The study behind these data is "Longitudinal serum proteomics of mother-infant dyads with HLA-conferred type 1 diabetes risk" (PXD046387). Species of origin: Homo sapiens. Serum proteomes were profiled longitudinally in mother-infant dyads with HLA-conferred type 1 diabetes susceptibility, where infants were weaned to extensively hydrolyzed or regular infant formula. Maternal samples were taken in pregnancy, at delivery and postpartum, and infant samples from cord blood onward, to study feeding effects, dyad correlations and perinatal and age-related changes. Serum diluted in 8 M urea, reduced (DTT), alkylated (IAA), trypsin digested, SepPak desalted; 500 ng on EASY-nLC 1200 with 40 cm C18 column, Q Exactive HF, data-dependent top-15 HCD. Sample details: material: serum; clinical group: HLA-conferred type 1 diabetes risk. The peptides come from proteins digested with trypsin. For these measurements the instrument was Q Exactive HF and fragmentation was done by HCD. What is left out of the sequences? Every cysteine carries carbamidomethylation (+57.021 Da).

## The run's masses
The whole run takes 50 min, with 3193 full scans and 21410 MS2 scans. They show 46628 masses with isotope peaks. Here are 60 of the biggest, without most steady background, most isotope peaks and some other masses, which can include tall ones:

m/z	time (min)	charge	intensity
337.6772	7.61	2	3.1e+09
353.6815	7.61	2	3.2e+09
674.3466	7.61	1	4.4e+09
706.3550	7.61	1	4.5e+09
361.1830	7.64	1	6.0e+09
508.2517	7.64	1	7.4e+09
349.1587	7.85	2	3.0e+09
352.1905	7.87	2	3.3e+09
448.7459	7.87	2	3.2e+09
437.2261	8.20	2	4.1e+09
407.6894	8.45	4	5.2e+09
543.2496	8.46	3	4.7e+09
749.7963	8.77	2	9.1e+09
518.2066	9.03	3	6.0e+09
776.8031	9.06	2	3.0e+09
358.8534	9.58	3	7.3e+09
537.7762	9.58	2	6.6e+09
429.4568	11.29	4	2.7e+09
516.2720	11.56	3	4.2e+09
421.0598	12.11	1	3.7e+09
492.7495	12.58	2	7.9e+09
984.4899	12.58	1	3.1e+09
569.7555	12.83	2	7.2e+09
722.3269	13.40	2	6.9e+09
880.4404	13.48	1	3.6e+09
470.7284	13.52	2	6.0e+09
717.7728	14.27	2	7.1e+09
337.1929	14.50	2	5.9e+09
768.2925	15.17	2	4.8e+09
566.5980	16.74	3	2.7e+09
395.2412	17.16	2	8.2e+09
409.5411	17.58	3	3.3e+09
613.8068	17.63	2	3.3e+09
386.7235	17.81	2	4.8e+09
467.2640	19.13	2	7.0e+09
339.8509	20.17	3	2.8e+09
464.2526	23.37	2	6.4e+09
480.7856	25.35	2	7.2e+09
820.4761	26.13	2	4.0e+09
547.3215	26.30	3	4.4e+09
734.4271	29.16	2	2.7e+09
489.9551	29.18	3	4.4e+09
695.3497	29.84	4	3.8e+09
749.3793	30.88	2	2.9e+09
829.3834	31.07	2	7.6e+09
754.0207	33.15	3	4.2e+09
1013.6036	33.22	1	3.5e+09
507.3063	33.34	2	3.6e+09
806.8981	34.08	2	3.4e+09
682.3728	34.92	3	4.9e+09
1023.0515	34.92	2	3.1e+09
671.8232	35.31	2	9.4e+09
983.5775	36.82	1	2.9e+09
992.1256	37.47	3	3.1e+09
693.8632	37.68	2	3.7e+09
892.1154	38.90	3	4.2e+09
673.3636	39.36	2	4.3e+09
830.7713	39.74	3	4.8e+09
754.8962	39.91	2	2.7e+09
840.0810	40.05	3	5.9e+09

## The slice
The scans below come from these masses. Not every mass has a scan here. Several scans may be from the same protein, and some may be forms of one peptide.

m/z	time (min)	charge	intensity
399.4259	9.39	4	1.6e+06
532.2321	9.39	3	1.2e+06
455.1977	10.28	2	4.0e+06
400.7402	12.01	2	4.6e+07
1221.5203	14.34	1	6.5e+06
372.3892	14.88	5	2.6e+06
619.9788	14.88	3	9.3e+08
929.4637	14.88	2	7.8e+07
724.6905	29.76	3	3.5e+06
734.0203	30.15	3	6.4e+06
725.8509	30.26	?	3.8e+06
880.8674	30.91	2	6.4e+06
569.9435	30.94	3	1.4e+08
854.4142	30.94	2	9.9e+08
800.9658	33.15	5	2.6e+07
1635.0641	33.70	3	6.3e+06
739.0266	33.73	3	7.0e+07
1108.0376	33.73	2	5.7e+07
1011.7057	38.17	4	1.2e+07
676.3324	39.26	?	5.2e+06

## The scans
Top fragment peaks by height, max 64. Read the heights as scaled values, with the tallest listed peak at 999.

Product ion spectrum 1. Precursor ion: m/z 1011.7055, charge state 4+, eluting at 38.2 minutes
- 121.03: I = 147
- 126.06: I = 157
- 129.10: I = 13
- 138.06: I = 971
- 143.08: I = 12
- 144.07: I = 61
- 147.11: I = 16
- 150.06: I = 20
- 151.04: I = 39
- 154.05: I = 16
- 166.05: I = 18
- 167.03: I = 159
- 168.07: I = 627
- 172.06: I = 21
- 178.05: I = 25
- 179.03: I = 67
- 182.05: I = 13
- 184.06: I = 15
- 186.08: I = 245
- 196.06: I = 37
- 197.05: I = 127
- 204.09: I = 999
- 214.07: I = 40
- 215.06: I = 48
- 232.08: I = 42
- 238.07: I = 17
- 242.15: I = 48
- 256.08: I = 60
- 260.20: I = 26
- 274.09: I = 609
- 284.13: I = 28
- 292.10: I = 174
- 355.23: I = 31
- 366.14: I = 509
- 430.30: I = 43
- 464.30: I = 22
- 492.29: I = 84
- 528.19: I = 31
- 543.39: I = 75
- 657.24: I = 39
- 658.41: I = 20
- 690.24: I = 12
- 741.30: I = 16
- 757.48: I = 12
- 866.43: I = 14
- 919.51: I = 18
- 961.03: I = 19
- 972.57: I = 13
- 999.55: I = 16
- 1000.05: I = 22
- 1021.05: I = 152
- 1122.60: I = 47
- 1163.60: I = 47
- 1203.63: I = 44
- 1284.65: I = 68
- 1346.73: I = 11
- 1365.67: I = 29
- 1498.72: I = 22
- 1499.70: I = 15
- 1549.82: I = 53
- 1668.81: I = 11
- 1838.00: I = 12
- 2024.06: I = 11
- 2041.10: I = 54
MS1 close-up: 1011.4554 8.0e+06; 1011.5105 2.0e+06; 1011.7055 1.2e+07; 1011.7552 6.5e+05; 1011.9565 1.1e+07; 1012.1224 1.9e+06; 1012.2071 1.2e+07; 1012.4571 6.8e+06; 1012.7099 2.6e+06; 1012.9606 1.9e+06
Best match: unidentified

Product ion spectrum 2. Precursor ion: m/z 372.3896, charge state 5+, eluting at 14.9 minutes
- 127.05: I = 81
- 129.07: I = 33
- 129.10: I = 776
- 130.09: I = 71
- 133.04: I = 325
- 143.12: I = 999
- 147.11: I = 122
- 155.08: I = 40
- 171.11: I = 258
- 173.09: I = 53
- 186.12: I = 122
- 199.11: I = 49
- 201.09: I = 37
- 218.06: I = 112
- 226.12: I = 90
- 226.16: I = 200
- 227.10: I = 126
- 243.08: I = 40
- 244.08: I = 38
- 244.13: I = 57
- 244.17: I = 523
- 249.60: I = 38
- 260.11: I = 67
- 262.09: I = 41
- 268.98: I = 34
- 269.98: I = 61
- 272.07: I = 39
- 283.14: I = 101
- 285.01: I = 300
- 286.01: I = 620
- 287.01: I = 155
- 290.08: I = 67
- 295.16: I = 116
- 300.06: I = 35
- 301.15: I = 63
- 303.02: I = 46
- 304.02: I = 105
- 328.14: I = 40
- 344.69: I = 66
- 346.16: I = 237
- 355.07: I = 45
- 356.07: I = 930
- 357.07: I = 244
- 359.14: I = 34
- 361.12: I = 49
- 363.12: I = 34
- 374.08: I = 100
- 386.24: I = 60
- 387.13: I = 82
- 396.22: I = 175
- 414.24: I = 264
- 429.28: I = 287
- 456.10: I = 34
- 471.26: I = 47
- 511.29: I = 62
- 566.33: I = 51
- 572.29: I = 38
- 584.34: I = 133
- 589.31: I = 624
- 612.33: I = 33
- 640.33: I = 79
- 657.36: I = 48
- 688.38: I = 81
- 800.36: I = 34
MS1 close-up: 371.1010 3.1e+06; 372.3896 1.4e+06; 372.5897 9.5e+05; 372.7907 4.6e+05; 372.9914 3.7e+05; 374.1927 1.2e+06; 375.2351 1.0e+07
Best match: AVGDKLPECEAVCGKPK (secure)
From: Haptoglobin (HP, P00738) (or a close relative)
Fragment matches: 147.11 = y1, 244.17 = y2, 429.28 = y4, 589.31 = y5, 295.16 = y5^2, 688.38 = y6, 344.69 = y6^2, 171.11 = b2, 471.26 = b5, 584.34 = b6, 129.10 = y1-H2O, 130.09 = y1-NH3, 226.16 = y2-H2O, 572.29 = y5-NH3, 566.33 = b6-H2O, 143.12 = a2, 301.15 = internal-GDK, 346.16 = internal-CGK, 361.12 = internal-CEA, 387.13 = internal-PEC, 414.24 = internal-GDKL, 133.04 = imm(C(cam))

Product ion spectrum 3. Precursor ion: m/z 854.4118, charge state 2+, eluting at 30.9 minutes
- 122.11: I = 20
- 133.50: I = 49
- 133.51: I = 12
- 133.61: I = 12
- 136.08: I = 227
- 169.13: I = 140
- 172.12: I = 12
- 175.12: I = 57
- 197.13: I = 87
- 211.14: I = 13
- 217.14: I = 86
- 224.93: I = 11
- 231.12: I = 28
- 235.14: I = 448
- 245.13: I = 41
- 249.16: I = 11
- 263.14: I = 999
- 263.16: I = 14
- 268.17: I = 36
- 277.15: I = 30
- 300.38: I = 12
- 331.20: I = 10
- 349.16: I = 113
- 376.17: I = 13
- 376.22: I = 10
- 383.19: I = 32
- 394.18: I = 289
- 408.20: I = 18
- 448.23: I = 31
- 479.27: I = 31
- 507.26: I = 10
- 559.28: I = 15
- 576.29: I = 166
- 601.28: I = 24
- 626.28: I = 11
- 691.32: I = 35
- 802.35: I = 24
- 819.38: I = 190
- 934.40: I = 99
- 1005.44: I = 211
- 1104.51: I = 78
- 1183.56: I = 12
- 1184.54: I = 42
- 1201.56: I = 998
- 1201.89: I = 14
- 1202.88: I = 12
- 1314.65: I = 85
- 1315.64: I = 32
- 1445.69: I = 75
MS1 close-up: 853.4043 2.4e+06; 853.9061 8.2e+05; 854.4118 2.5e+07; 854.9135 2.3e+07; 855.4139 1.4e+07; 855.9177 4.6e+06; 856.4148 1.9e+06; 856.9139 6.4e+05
Best match: YVMLPVADQDQCIR (secure)
From: Haptoglobin (HP, P00738)
Fragment matches: 175.12 = y1, 448.23 = y3, 576.29 = y4, 691.32 = y5, 819.38 = y6, 934.40 = y7, 1005.44 = y8, 1104.51 = y9, 1201.56 = y10, 601.28 = y10^2, 1314.65 = y11, 1445.69 = y12, 263.14 = b2, 394.18 = b3, 507.26 = b4, 802.35 = y6-NH3, 1183.56 = y10-H2O, 1184.54 = y10-NH3, 245.13 = b2-H2O, 376.17 = b3-H2O, 235.14 = a2, 479.27 = a4, 169.13 = internal-PV-CO, 197.13 = internal-PV, 211.14 = internal-LP, 231.12 = internal-VM, 268.17 = internal-PVA, 383.19 = internal-PVAD, 626.28 = internal-PVADQD, 136.08 = imm(Y)

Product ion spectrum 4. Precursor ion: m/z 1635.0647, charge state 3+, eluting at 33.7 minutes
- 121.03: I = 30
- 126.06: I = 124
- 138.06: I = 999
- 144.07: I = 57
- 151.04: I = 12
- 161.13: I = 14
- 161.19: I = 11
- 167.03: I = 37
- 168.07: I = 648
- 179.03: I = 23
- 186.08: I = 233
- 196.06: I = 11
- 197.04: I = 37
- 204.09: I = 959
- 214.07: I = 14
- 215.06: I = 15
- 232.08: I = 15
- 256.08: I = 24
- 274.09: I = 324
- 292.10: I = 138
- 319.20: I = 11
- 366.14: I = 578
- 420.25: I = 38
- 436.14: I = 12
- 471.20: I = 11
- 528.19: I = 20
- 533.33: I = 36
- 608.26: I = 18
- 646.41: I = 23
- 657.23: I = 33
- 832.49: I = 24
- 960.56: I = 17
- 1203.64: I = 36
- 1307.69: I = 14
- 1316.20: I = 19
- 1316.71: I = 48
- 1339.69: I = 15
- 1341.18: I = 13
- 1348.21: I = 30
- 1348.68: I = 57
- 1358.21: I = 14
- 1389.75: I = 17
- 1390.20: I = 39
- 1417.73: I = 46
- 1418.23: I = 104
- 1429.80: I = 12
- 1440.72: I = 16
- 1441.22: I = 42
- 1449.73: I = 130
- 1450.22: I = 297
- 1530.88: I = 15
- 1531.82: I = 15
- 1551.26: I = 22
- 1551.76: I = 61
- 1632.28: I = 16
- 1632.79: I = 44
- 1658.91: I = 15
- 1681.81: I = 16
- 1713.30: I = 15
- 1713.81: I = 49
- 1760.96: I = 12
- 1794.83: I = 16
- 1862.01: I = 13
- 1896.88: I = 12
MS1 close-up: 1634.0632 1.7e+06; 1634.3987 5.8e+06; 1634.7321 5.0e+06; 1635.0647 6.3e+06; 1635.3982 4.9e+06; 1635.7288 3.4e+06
Best match: M[+15.9949]VSHHNLTTGATLINEQWLLTTAK plus an N-glycan near 2206 Da; its composition is open, taking the precursor as the M+2 isotope peak (probable)
From: Haptoglobin (HP, P00738) (or a close relative)
Fragment matches: 319.20 = y3, 420.25 = y4, 533.33 = y5, 646.41 = y6, 832.49 = y7, 960.56 = y8, 1203.64 = y10, 1316.71 = y11, 1429.80 = y12, 1658.91 = y15, 471.20 = b4, 608.26 = b5, 138.06 = HexNAc fragment, 144.07 = HexNAc fragment, 168.07 = HexNAc-2H2O, 186.08 = HexNAc-H2O, 204.09 = HexNAc, 274.09 = NeuAc-H2O, 292.10 = NeuAc, 366.14 = HexHexNAc, 528.19 = Hex2HexNAc, 657.23 = HexHexNAcNeuAc, 1348.21 = Y0^2, 1449.73 = Y1^2, 1551.26 = Y2^2, 1632.28 = Y3^2, 1450.22 = Y1^2 M+1, 1551.76 = Y2^2 M+1, 1632.79 = Y3^2 M+1

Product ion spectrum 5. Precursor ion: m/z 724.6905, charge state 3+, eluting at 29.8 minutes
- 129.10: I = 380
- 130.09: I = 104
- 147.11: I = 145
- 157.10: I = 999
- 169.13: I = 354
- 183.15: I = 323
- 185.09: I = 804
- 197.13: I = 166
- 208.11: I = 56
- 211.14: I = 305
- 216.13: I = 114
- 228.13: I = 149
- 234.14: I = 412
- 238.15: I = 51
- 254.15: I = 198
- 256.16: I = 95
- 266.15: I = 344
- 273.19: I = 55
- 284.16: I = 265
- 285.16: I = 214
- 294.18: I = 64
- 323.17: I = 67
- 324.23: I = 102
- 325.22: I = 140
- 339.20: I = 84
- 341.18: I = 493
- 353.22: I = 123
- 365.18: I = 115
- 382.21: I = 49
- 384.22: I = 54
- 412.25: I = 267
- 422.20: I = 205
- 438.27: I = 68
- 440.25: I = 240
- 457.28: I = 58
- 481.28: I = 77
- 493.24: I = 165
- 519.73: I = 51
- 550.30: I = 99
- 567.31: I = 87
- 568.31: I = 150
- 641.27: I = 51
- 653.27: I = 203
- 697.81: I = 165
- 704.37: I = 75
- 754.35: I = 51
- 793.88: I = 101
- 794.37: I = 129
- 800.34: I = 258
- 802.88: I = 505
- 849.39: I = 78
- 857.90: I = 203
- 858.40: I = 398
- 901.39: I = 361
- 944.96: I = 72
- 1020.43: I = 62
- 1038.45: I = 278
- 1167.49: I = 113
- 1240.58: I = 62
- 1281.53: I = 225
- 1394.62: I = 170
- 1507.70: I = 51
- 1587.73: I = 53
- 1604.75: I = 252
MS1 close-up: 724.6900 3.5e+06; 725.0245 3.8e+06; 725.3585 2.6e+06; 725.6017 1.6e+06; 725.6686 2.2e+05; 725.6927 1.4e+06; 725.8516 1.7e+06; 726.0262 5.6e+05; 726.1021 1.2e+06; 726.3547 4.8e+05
Best match: SPVGVQPILNEHTFCAGMSK (secure)
From: Haptoglobin (HP, P00738)
Fragment matches: 147.11 = y1, 234.14 = y2, 365.18 = y3, 493.24 = y5, 653.27 = y6, 800.34 = y7, 901.39 = y8, 1038.45 = y9, 519.73 = y9^2, 1167.49 = y10, 1281.53 = y11, 641.27 = y11^2, 1394.62 = y12, 697.81 = y12^2, 1507.70 = y13, 754.35 = y13^2, 1604.75 = y14, 802.88 = y14^2, 944.96 = y17^2, 185.09 = b2, 284.16 = b3, 341.18 = b4, 440.25 = b5, 568.31 = b6, 129.10 = y1-H2O, 130.09 = y1-NH3, 216.13 = y2-H2O, 1020.43 = y9-H2O, 1587.73 = y14-NH3, 793.88 = y14-H2O^2, 794.37 = y14-NH3^2, 857.90 = y15-H2O^2, 858.40 = y15-NH3^2, 266.15 = b3-H2O, 323.17 = b4-H2O, 550.30 = b6-H2O, 157.10 = a2, 256.16 = a3, 412.25 = a5, 169.13 = internal-PV-CO, 183.15 = internal-PI-CO, 197.13 = internal-PV, 211.14 = internal-PI, 228.13 = internal-VQ, 254.15 = internal-PVG, 285.16 = internal-GVQ, 324.23 = internal-PIL, 339.20 = internal-QPI, 353.22 = internal-PVGV, 382.21 = internal-GVQP, 384.22 = internal-VGVQ, 438.27 = internal-VQPI, 481.28 = internal-PVGVQ, 567.31 = internal-PILNE, 704.37 = internal-PILNEH

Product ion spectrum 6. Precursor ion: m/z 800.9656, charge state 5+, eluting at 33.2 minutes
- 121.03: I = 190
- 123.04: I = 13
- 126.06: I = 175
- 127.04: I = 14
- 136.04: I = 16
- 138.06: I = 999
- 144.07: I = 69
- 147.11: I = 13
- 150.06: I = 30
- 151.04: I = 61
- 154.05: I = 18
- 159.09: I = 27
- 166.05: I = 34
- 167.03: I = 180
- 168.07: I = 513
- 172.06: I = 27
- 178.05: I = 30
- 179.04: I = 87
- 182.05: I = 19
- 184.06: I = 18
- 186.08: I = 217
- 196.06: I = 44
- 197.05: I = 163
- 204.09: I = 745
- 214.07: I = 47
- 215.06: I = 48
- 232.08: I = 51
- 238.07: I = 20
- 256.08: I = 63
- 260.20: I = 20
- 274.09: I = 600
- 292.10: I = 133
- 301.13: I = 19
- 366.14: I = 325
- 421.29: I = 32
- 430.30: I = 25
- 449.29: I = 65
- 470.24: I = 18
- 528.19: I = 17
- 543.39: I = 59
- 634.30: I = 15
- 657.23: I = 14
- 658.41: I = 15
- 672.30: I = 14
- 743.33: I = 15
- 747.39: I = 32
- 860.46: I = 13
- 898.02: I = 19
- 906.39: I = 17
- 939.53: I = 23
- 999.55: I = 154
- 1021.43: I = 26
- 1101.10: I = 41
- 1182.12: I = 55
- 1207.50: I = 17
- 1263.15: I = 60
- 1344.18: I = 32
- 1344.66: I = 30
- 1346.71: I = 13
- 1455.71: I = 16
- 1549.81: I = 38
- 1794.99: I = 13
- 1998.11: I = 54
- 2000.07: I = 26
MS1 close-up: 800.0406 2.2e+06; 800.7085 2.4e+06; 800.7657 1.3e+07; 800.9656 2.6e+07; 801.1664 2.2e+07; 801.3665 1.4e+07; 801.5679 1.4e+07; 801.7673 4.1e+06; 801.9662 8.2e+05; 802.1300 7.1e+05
Best match: VVLHPN[+2204.7724]YSQVDIGLIK via the M+1 peak (probable)
From: Haptoglobin (HP, P00738)
Fragment matches: 147.11 = y1, 260.20 = y2, 430.30 = y4, 543.39 = y5, 658.41 = y6, 449.29 = b4, 421.29 = a4, 138.06 = HexNAc fragment, 144.07 = HexNAc fragment, 168.07 = HexNAc-2H2O, 186.08 = HexNAc-H2O, 204.09 = HexNAc, 274.09 = NeuAc-H2O, 292.10 = NeuAc, 366.14 = HexHexNAc, 528.19 = Hex2HexNAc, 657.23 = HexHexNAcNeuAc, 999.55 = Y1^2, 1101.10 = Y2^2, 1182.12 = Y3^2, 1263.15 = Y4^2, 1344.18 = Y5^2, 1998.11 = Y1

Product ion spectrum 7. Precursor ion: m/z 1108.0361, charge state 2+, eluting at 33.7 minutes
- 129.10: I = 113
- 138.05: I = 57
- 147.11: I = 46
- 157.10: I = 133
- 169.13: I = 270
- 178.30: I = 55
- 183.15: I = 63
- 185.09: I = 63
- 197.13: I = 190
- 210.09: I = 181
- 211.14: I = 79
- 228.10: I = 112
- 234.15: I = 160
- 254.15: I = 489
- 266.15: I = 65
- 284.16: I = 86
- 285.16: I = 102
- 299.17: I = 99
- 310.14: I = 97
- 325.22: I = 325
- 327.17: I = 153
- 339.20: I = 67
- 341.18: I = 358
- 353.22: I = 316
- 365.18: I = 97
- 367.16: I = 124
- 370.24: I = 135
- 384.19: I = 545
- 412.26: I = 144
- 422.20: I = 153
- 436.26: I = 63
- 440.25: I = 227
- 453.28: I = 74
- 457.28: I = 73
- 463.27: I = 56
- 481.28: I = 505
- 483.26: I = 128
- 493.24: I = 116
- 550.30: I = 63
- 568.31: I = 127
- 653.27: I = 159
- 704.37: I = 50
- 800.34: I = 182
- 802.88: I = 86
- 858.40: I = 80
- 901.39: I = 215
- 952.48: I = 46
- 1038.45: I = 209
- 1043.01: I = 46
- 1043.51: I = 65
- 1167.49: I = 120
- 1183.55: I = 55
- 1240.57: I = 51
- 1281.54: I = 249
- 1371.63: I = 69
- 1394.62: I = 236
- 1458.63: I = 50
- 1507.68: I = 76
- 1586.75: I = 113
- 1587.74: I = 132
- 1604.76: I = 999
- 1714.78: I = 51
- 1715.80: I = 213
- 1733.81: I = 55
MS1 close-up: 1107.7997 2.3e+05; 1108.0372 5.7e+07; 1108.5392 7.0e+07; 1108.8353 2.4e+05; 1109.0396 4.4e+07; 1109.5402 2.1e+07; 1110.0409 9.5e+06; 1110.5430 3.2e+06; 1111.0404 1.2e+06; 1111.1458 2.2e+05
Relative to scan 5, the neutral mass is about 43.01 Da heavier. Shared peaks include scan 5's y8, y9, y10, y11, y12, y13, y14 and y14^2. Shifted by that mass: scan 5's b2 to 228.10, b3 to 327.17, b4 to 384.19, b5 to 483.26.
Best match: [+43.0058]-SPVGVQPILNEHTFCAGMSK (probable)
From: Haptoglobin (HP, P00738)
Fragment matches: 147.11 = y1, 234.15 = y2, 365.18 = y3, 422.20 = y4, 493.24 = y5, 653.27 = y6, 800.34 = y7, 901.39 = y8, 1038.45 = y9, 1167.49 = y10, 1281.54 = y11, 1394.62 = y12, 1507.68 = y13, 1604.76 = y14, 802.88 = y14^2, 1043.01 = y19^2, 228.10 = b2, 327.17 = b3, 384.19 = b4, 483.26 = b5, 129.10 = y1-H2O, 1586.75 = y14-H2O, 1587.74 = y14-NH3, 1715.80 = y15-NH3, 858.40 = y15-NH3^2, 210.09 = b2-H2O, 299.17 = a3, 157.10 = internal-VG, 169.13 = internal-PV-CO, 183.15 = internal-PI-CO, 197.13 = internal-PV, 211.14 = internal-PI, 254.15 = internal-PVG, 285.16 = internal-GVQ, 339.20 = internal-QPI, 353.22 = internal-PVGV, 481.28 = internal-PVGVQ, 1043.51 = y19^2 M+1

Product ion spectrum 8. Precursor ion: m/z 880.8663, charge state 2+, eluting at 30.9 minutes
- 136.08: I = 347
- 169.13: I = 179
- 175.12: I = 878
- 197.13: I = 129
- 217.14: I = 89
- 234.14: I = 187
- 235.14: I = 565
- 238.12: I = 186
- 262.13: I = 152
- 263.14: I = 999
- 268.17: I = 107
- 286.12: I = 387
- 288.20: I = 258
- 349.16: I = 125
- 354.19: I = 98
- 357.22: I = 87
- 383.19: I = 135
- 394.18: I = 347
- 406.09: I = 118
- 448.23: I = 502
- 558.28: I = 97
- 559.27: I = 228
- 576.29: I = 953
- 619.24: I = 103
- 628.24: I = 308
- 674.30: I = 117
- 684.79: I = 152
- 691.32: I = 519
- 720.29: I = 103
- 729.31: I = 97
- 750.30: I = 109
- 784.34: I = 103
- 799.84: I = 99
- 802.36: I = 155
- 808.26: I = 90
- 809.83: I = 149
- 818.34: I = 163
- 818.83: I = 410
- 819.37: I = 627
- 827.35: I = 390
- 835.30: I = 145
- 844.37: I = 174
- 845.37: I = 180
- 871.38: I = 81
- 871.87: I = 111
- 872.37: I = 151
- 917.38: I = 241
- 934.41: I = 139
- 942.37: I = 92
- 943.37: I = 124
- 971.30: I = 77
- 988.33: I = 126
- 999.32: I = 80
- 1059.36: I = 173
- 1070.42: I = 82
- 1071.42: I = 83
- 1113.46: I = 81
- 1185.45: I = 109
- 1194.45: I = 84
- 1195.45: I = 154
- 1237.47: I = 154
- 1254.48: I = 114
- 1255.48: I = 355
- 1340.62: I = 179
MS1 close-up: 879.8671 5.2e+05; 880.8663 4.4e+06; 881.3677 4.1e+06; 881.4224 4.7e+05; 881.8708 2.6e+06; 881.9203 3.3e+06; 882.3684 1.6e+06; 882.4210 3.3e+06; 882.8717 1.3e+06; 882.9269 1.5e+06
Best match: no peptide assigned

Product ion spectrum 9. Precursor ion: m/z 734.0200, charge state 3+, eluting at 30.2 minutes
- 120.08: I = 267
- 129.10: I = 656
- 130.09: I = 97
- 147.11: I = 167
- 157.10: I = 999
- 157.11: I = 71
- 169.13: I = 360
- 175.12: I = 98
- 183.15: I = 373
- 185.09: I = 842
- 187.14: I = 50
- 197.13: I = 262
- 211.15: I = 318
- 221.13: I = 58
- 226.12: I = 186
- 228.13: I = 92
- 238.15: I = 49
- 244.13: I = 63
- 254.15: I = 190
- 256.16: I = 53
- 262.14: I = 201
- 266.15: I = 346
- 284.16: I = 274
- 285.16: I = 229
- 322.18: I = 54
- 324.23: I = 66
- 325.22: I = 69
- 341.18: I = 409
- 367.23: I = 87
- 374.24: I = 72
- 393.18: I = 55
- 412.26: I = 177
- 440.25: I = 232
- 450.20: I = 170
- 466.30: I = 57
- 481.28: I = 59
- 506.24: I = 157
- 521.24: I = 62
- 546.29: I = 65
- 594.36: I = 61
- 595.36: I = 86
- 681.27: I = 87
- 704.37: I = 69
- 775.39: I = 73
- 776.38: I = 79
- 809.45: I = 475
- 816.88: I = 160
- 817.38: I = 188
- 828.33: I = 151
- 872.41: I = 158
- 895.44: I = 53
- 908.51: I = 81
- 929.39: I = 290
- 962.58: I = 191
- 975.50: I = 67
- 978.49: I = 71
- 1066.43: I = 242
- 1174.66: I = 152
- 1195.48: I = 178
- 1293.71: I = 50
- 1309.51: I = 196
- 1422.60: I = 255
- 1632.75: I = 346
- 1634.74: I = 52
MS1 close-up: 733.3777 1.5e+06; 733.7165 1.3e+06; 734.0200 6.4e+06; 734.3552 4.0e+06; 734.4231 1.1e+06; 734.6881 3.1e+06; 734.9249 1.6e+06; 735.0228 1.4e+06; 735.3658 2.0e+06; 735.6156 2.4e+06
Against scan 5, this peptide measures about 27.99 Da heavier. Shared peaks include scan 5's b2, b3, b4, b5 and y1. Shifted by that mass: scan 5's y2 to 262.14, y3 to 393.18, y5 to 521.24, y6 to 681.27, y7 to 828.33.
Best match: SPVGVQPILNEHTFCAGMS[+27.9949]K (probable)
From: Haptoglobin (HP, P00738)
Fragment matches: 147.11 = y1, 262.14 = y2, 393.18 = y3, 450.20 = y4, 521.24 = y5, 681.27 = y6, 828.33 = y7, 929.39 = y8, 1066.43 = y9, 1195.48 = y10, 1309.51 = y11, 1422.60 = y12, 1632.75 = y14, 816.88 = y14^2, 185.09 = b2, 284.16 = b3, 341.18 = b4, 440.25 = b5, 129.10 = y1-H2O, 130.09 = y1-NH3, 244.13 = y2-H2O, 872.41 = y15-NH3^2, 266.15 = b3-H2O, 895.44 = b17-H2O^2, 157.10 = a2, 256.16 = a3, 412.26 = a5, 169.13 = internal-PV-CO, 183.15 = internal-PI-CO, 197.13 = internal-PV, 211.15 = internal-PI, 226.12 = internal-QP, 228.13 = internal-VQ, 254.15 = internal-PVG, 285.16 = internal-GVQ, 324.23 = internal-PIL, 481.28 = internal-PVGVQ, 704.37 = internal-PILNEH, 120.08 = imm(F), 817.38 = y14^2 M+1

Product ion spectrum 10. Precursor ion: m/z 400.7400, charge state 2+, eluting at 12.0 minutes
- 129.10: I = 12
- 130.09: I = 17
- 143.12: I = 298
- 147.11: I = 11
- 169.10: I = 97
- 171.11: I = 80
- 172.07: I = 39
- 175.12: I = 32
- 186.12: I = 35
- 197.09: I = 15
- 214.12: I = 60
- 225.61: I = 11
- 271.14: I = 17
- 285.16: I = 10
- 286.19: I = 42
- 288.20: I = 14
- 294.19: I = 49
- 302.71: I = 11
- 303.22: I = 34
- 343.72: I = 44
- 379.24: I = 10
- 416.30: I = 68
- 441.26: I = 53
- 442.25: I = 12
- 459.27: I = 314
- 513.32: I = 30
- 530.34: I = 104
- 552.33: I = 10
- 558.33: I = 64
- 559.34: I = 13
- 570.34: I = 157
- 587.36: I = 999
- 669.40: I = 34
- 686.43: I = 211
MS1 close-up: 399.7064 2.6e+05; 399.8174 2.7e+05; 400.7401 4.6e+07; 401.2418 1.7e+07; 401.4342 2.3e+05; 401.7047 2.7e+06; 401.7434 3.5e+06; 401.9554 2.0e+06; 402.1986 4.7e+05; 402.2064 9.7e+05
Best match: NVKNGIR (secure)
From: Protein phosphatase 1B (PPM1B, O75688) (or a close relative)
Fragment matches: 175.12 = y1, 288.20 = y2, 459.27 = y4, 587.36 = y5, 294.19 = y5^2, 686.43 = y6, 343.72 = y6^2, 214.12 = b2, 441.26 = y4-H2O, 570.34 = y5-NH3, 669.40 = y6-NH3, 197.09 = b2-NH3, 186.12 = a2, 143.12 = internal-GI-CO, 171.11 = internal-GI, 172.07 = internal-NG, 285.16 = internal-NGI

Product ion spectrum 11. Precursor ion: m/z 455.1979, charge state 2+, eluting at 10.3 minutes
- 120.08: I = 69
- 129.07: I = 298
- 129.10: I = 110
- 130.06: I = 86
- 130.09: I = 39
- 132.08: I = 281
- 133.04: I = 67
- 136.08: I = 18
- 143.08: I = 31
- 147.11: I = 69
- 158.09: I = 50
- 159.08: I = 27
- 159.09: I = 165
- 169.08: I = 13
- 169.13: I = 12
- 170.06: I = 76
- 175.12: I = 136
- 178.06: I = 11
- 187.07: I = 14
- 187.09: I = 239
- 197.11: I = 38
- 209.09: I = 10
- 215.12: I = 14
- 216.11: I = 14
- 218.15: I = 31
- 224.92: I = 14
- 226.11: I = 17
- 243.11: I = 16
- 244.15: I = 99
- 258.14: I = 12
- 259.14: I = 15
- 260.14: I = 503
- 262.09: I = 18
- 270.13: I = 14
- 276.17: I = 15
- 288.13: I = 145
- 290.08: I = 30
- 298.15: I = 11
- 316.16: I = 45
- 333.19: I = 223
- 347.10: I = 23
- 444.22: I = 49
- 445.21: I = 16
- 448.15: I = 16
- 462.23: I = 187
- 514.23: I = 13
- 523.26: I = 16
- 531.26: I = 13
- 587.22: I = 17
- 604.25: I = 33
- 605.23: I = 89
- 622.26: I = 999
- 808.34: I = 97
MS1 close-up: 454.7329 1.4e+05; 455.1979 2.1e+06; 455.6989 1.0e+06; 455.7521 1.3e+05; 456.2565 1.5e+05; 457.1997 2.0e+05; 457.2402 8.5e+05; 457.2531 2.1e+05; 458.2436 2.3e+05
Best match: TWCEGTR (secure)
From: Hepatocyte growth factor activator serine protease (HGFAC, Q04756)
Fragment matches: 175.12 = y1, 276.17 = y2, 333.19 = y3, 462.23 = y4, 622.26 = y5, 808.34 = y6, 288.13 = b2, 158.09 = y1-NH3, 259.14 = y2-NH3, 316.16 = y3-NH3, 444.22 = y4-H2O, 604.25 = y5-H2O, 605.23 = y5-NH3, 270.13 = b2-H2O, 260.14 = a2, 159.08 = internal-GT, 187.07 = internal-EG, 262.09 = internal-CE-CO, 290.08 = internal-CE, 347.10 = internal-CEG, 448.15 = internal-CEGT, 133.04 = imm(C(cam)), 159.09 = imm(W)

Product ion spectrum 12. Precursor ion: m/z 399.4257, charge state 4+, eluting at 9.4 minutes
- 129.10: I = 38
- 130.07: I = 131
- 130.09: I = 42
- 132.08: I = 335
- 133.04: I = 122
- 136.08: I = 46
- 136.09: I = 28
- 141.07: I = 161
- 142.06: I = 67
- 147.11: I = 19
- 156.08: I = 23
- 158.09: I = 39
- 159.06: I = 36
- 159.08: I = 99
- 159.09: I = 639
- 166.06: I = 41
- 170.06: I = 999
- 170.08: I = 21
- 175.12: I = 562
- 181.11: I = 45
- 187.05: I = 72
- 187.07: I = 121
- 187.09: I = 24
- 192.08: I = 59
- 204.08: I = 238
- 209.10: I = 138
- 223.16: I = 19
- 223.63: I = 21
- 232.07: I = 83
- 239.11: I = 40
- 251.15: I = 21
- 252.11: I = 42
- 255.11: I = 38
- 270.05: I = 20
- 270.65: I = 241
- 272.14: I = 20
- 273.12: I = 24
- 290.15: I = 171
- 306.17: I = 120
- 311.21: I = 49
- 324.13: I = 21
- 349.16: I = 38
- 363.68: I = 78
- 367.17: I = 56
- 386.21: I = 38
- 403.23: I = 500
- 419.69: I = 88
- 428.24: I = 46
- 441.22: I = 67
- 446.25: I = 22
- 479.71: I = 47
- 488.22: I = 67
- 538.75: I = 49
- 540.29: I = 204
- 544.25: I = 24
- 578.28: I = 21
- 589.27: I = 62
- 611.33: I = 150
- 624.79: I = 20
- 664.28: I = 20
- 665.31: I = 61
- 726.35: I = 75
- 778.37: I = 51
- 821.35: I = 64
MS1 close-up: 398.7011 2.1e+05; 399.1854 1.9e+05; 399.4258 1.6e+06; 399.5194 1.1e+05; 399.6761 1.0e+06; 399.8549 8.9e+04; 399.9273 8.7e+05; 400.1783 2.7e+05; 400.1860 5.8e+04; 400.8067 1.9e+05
Best match: WCATTHNYDRDR (secure)
From: Hepatocyte growth factor activator serine protease (HGFAC, Q04756)
Fragment matches: 175.12 = y1, 290.15 = y2, 446.25 = y3, 223.63 = y3^2, 419.69 = y6^2, 488.22 = y7^2, 538.75 = y8^2, 589.27 = y9^2, 624.79 = y10^2, 158.09 = y1-NH3, 272.14 = y2-H2O, 273.12 = y2-NH3, 428.24 = y3-H2O, 544.25 = y4-NH3, 821.35 = y6-NH3, 479.71 = y7-NH3^2, 133.04 = imm(C(cam)), 136.08 = imm(Y), 159.09 = imm(W)

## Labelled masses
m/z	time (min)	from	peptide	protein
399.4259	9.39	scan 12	WCATTHNYDRDR	HGFAC
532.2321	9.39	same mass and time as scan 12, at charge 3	WCATTHNYDRDR	HGFAC
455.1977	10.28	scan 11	TWCEGTR	HGFAC
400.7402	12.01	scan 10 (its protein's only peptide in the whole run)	NVKNGIR	PPM1B (or a close relative) (rests on one peptide)
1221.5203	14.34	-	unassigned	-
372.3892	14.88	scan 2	AVGDKLPECEAVCGKPK	HP (or a close relative)
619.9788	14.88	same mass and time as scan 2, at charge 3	AVGDKLPECEAVCGKPK	HP (or a close relative)
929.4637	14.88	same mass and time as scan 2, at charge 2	AVGDKLPECEAVCGKPK	HP (or a close relative)
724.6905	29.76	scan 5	SPVGVQPILNEHTFCAGMSK	HP
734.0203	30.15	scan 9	SPVGVQPILNEHTFCAGMS[+27.9949]K	HP
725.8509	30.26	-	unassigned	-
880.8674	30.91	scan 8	unassigned	-
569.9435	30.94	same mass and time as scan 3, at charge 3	YVMLPVADQDQCIR	HP
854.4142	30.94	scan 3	YVMLPVADQDQCIR	HP
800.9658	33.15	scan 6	VVLHPN[+2204.7724]YSQVDIGLIK via the M+1 peak	HP
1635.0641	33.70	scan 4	M[+15.9949]VSHHNLTTGATLINEQWLLTTAK plus an N-glycan near 2206 Da; its composition is open, taking the precursor as the M+2 isotope peak	HP (or a close relative)
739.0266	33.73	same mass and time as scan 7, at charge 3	[+43.0058]-SPVGVQPILNEHTFCAGMSK	HP
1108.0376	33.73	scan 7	[+43.0058]-SPVGVQPILNEHTFCAGMSK	HP
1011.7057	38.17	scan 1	unassigned	-
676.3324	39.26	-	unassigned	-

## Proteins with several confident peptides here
- Scans 2, 3, 4, 5, 6, 7 and 9: 5 peptides of Haptoglobin (HP, P00738). These scans cover residues 137-153, 179-202, 236-251, 298-311 and 326-345 of its 406 residues. 2 of the peptides could also come from a close relative.
- Scans 11 and 12: 2 peptides of Hepatocyte growth factor activator serine protease (HGFAC, Q04756). These scans cover residues 132-143 and 235-241 of its 655 residues.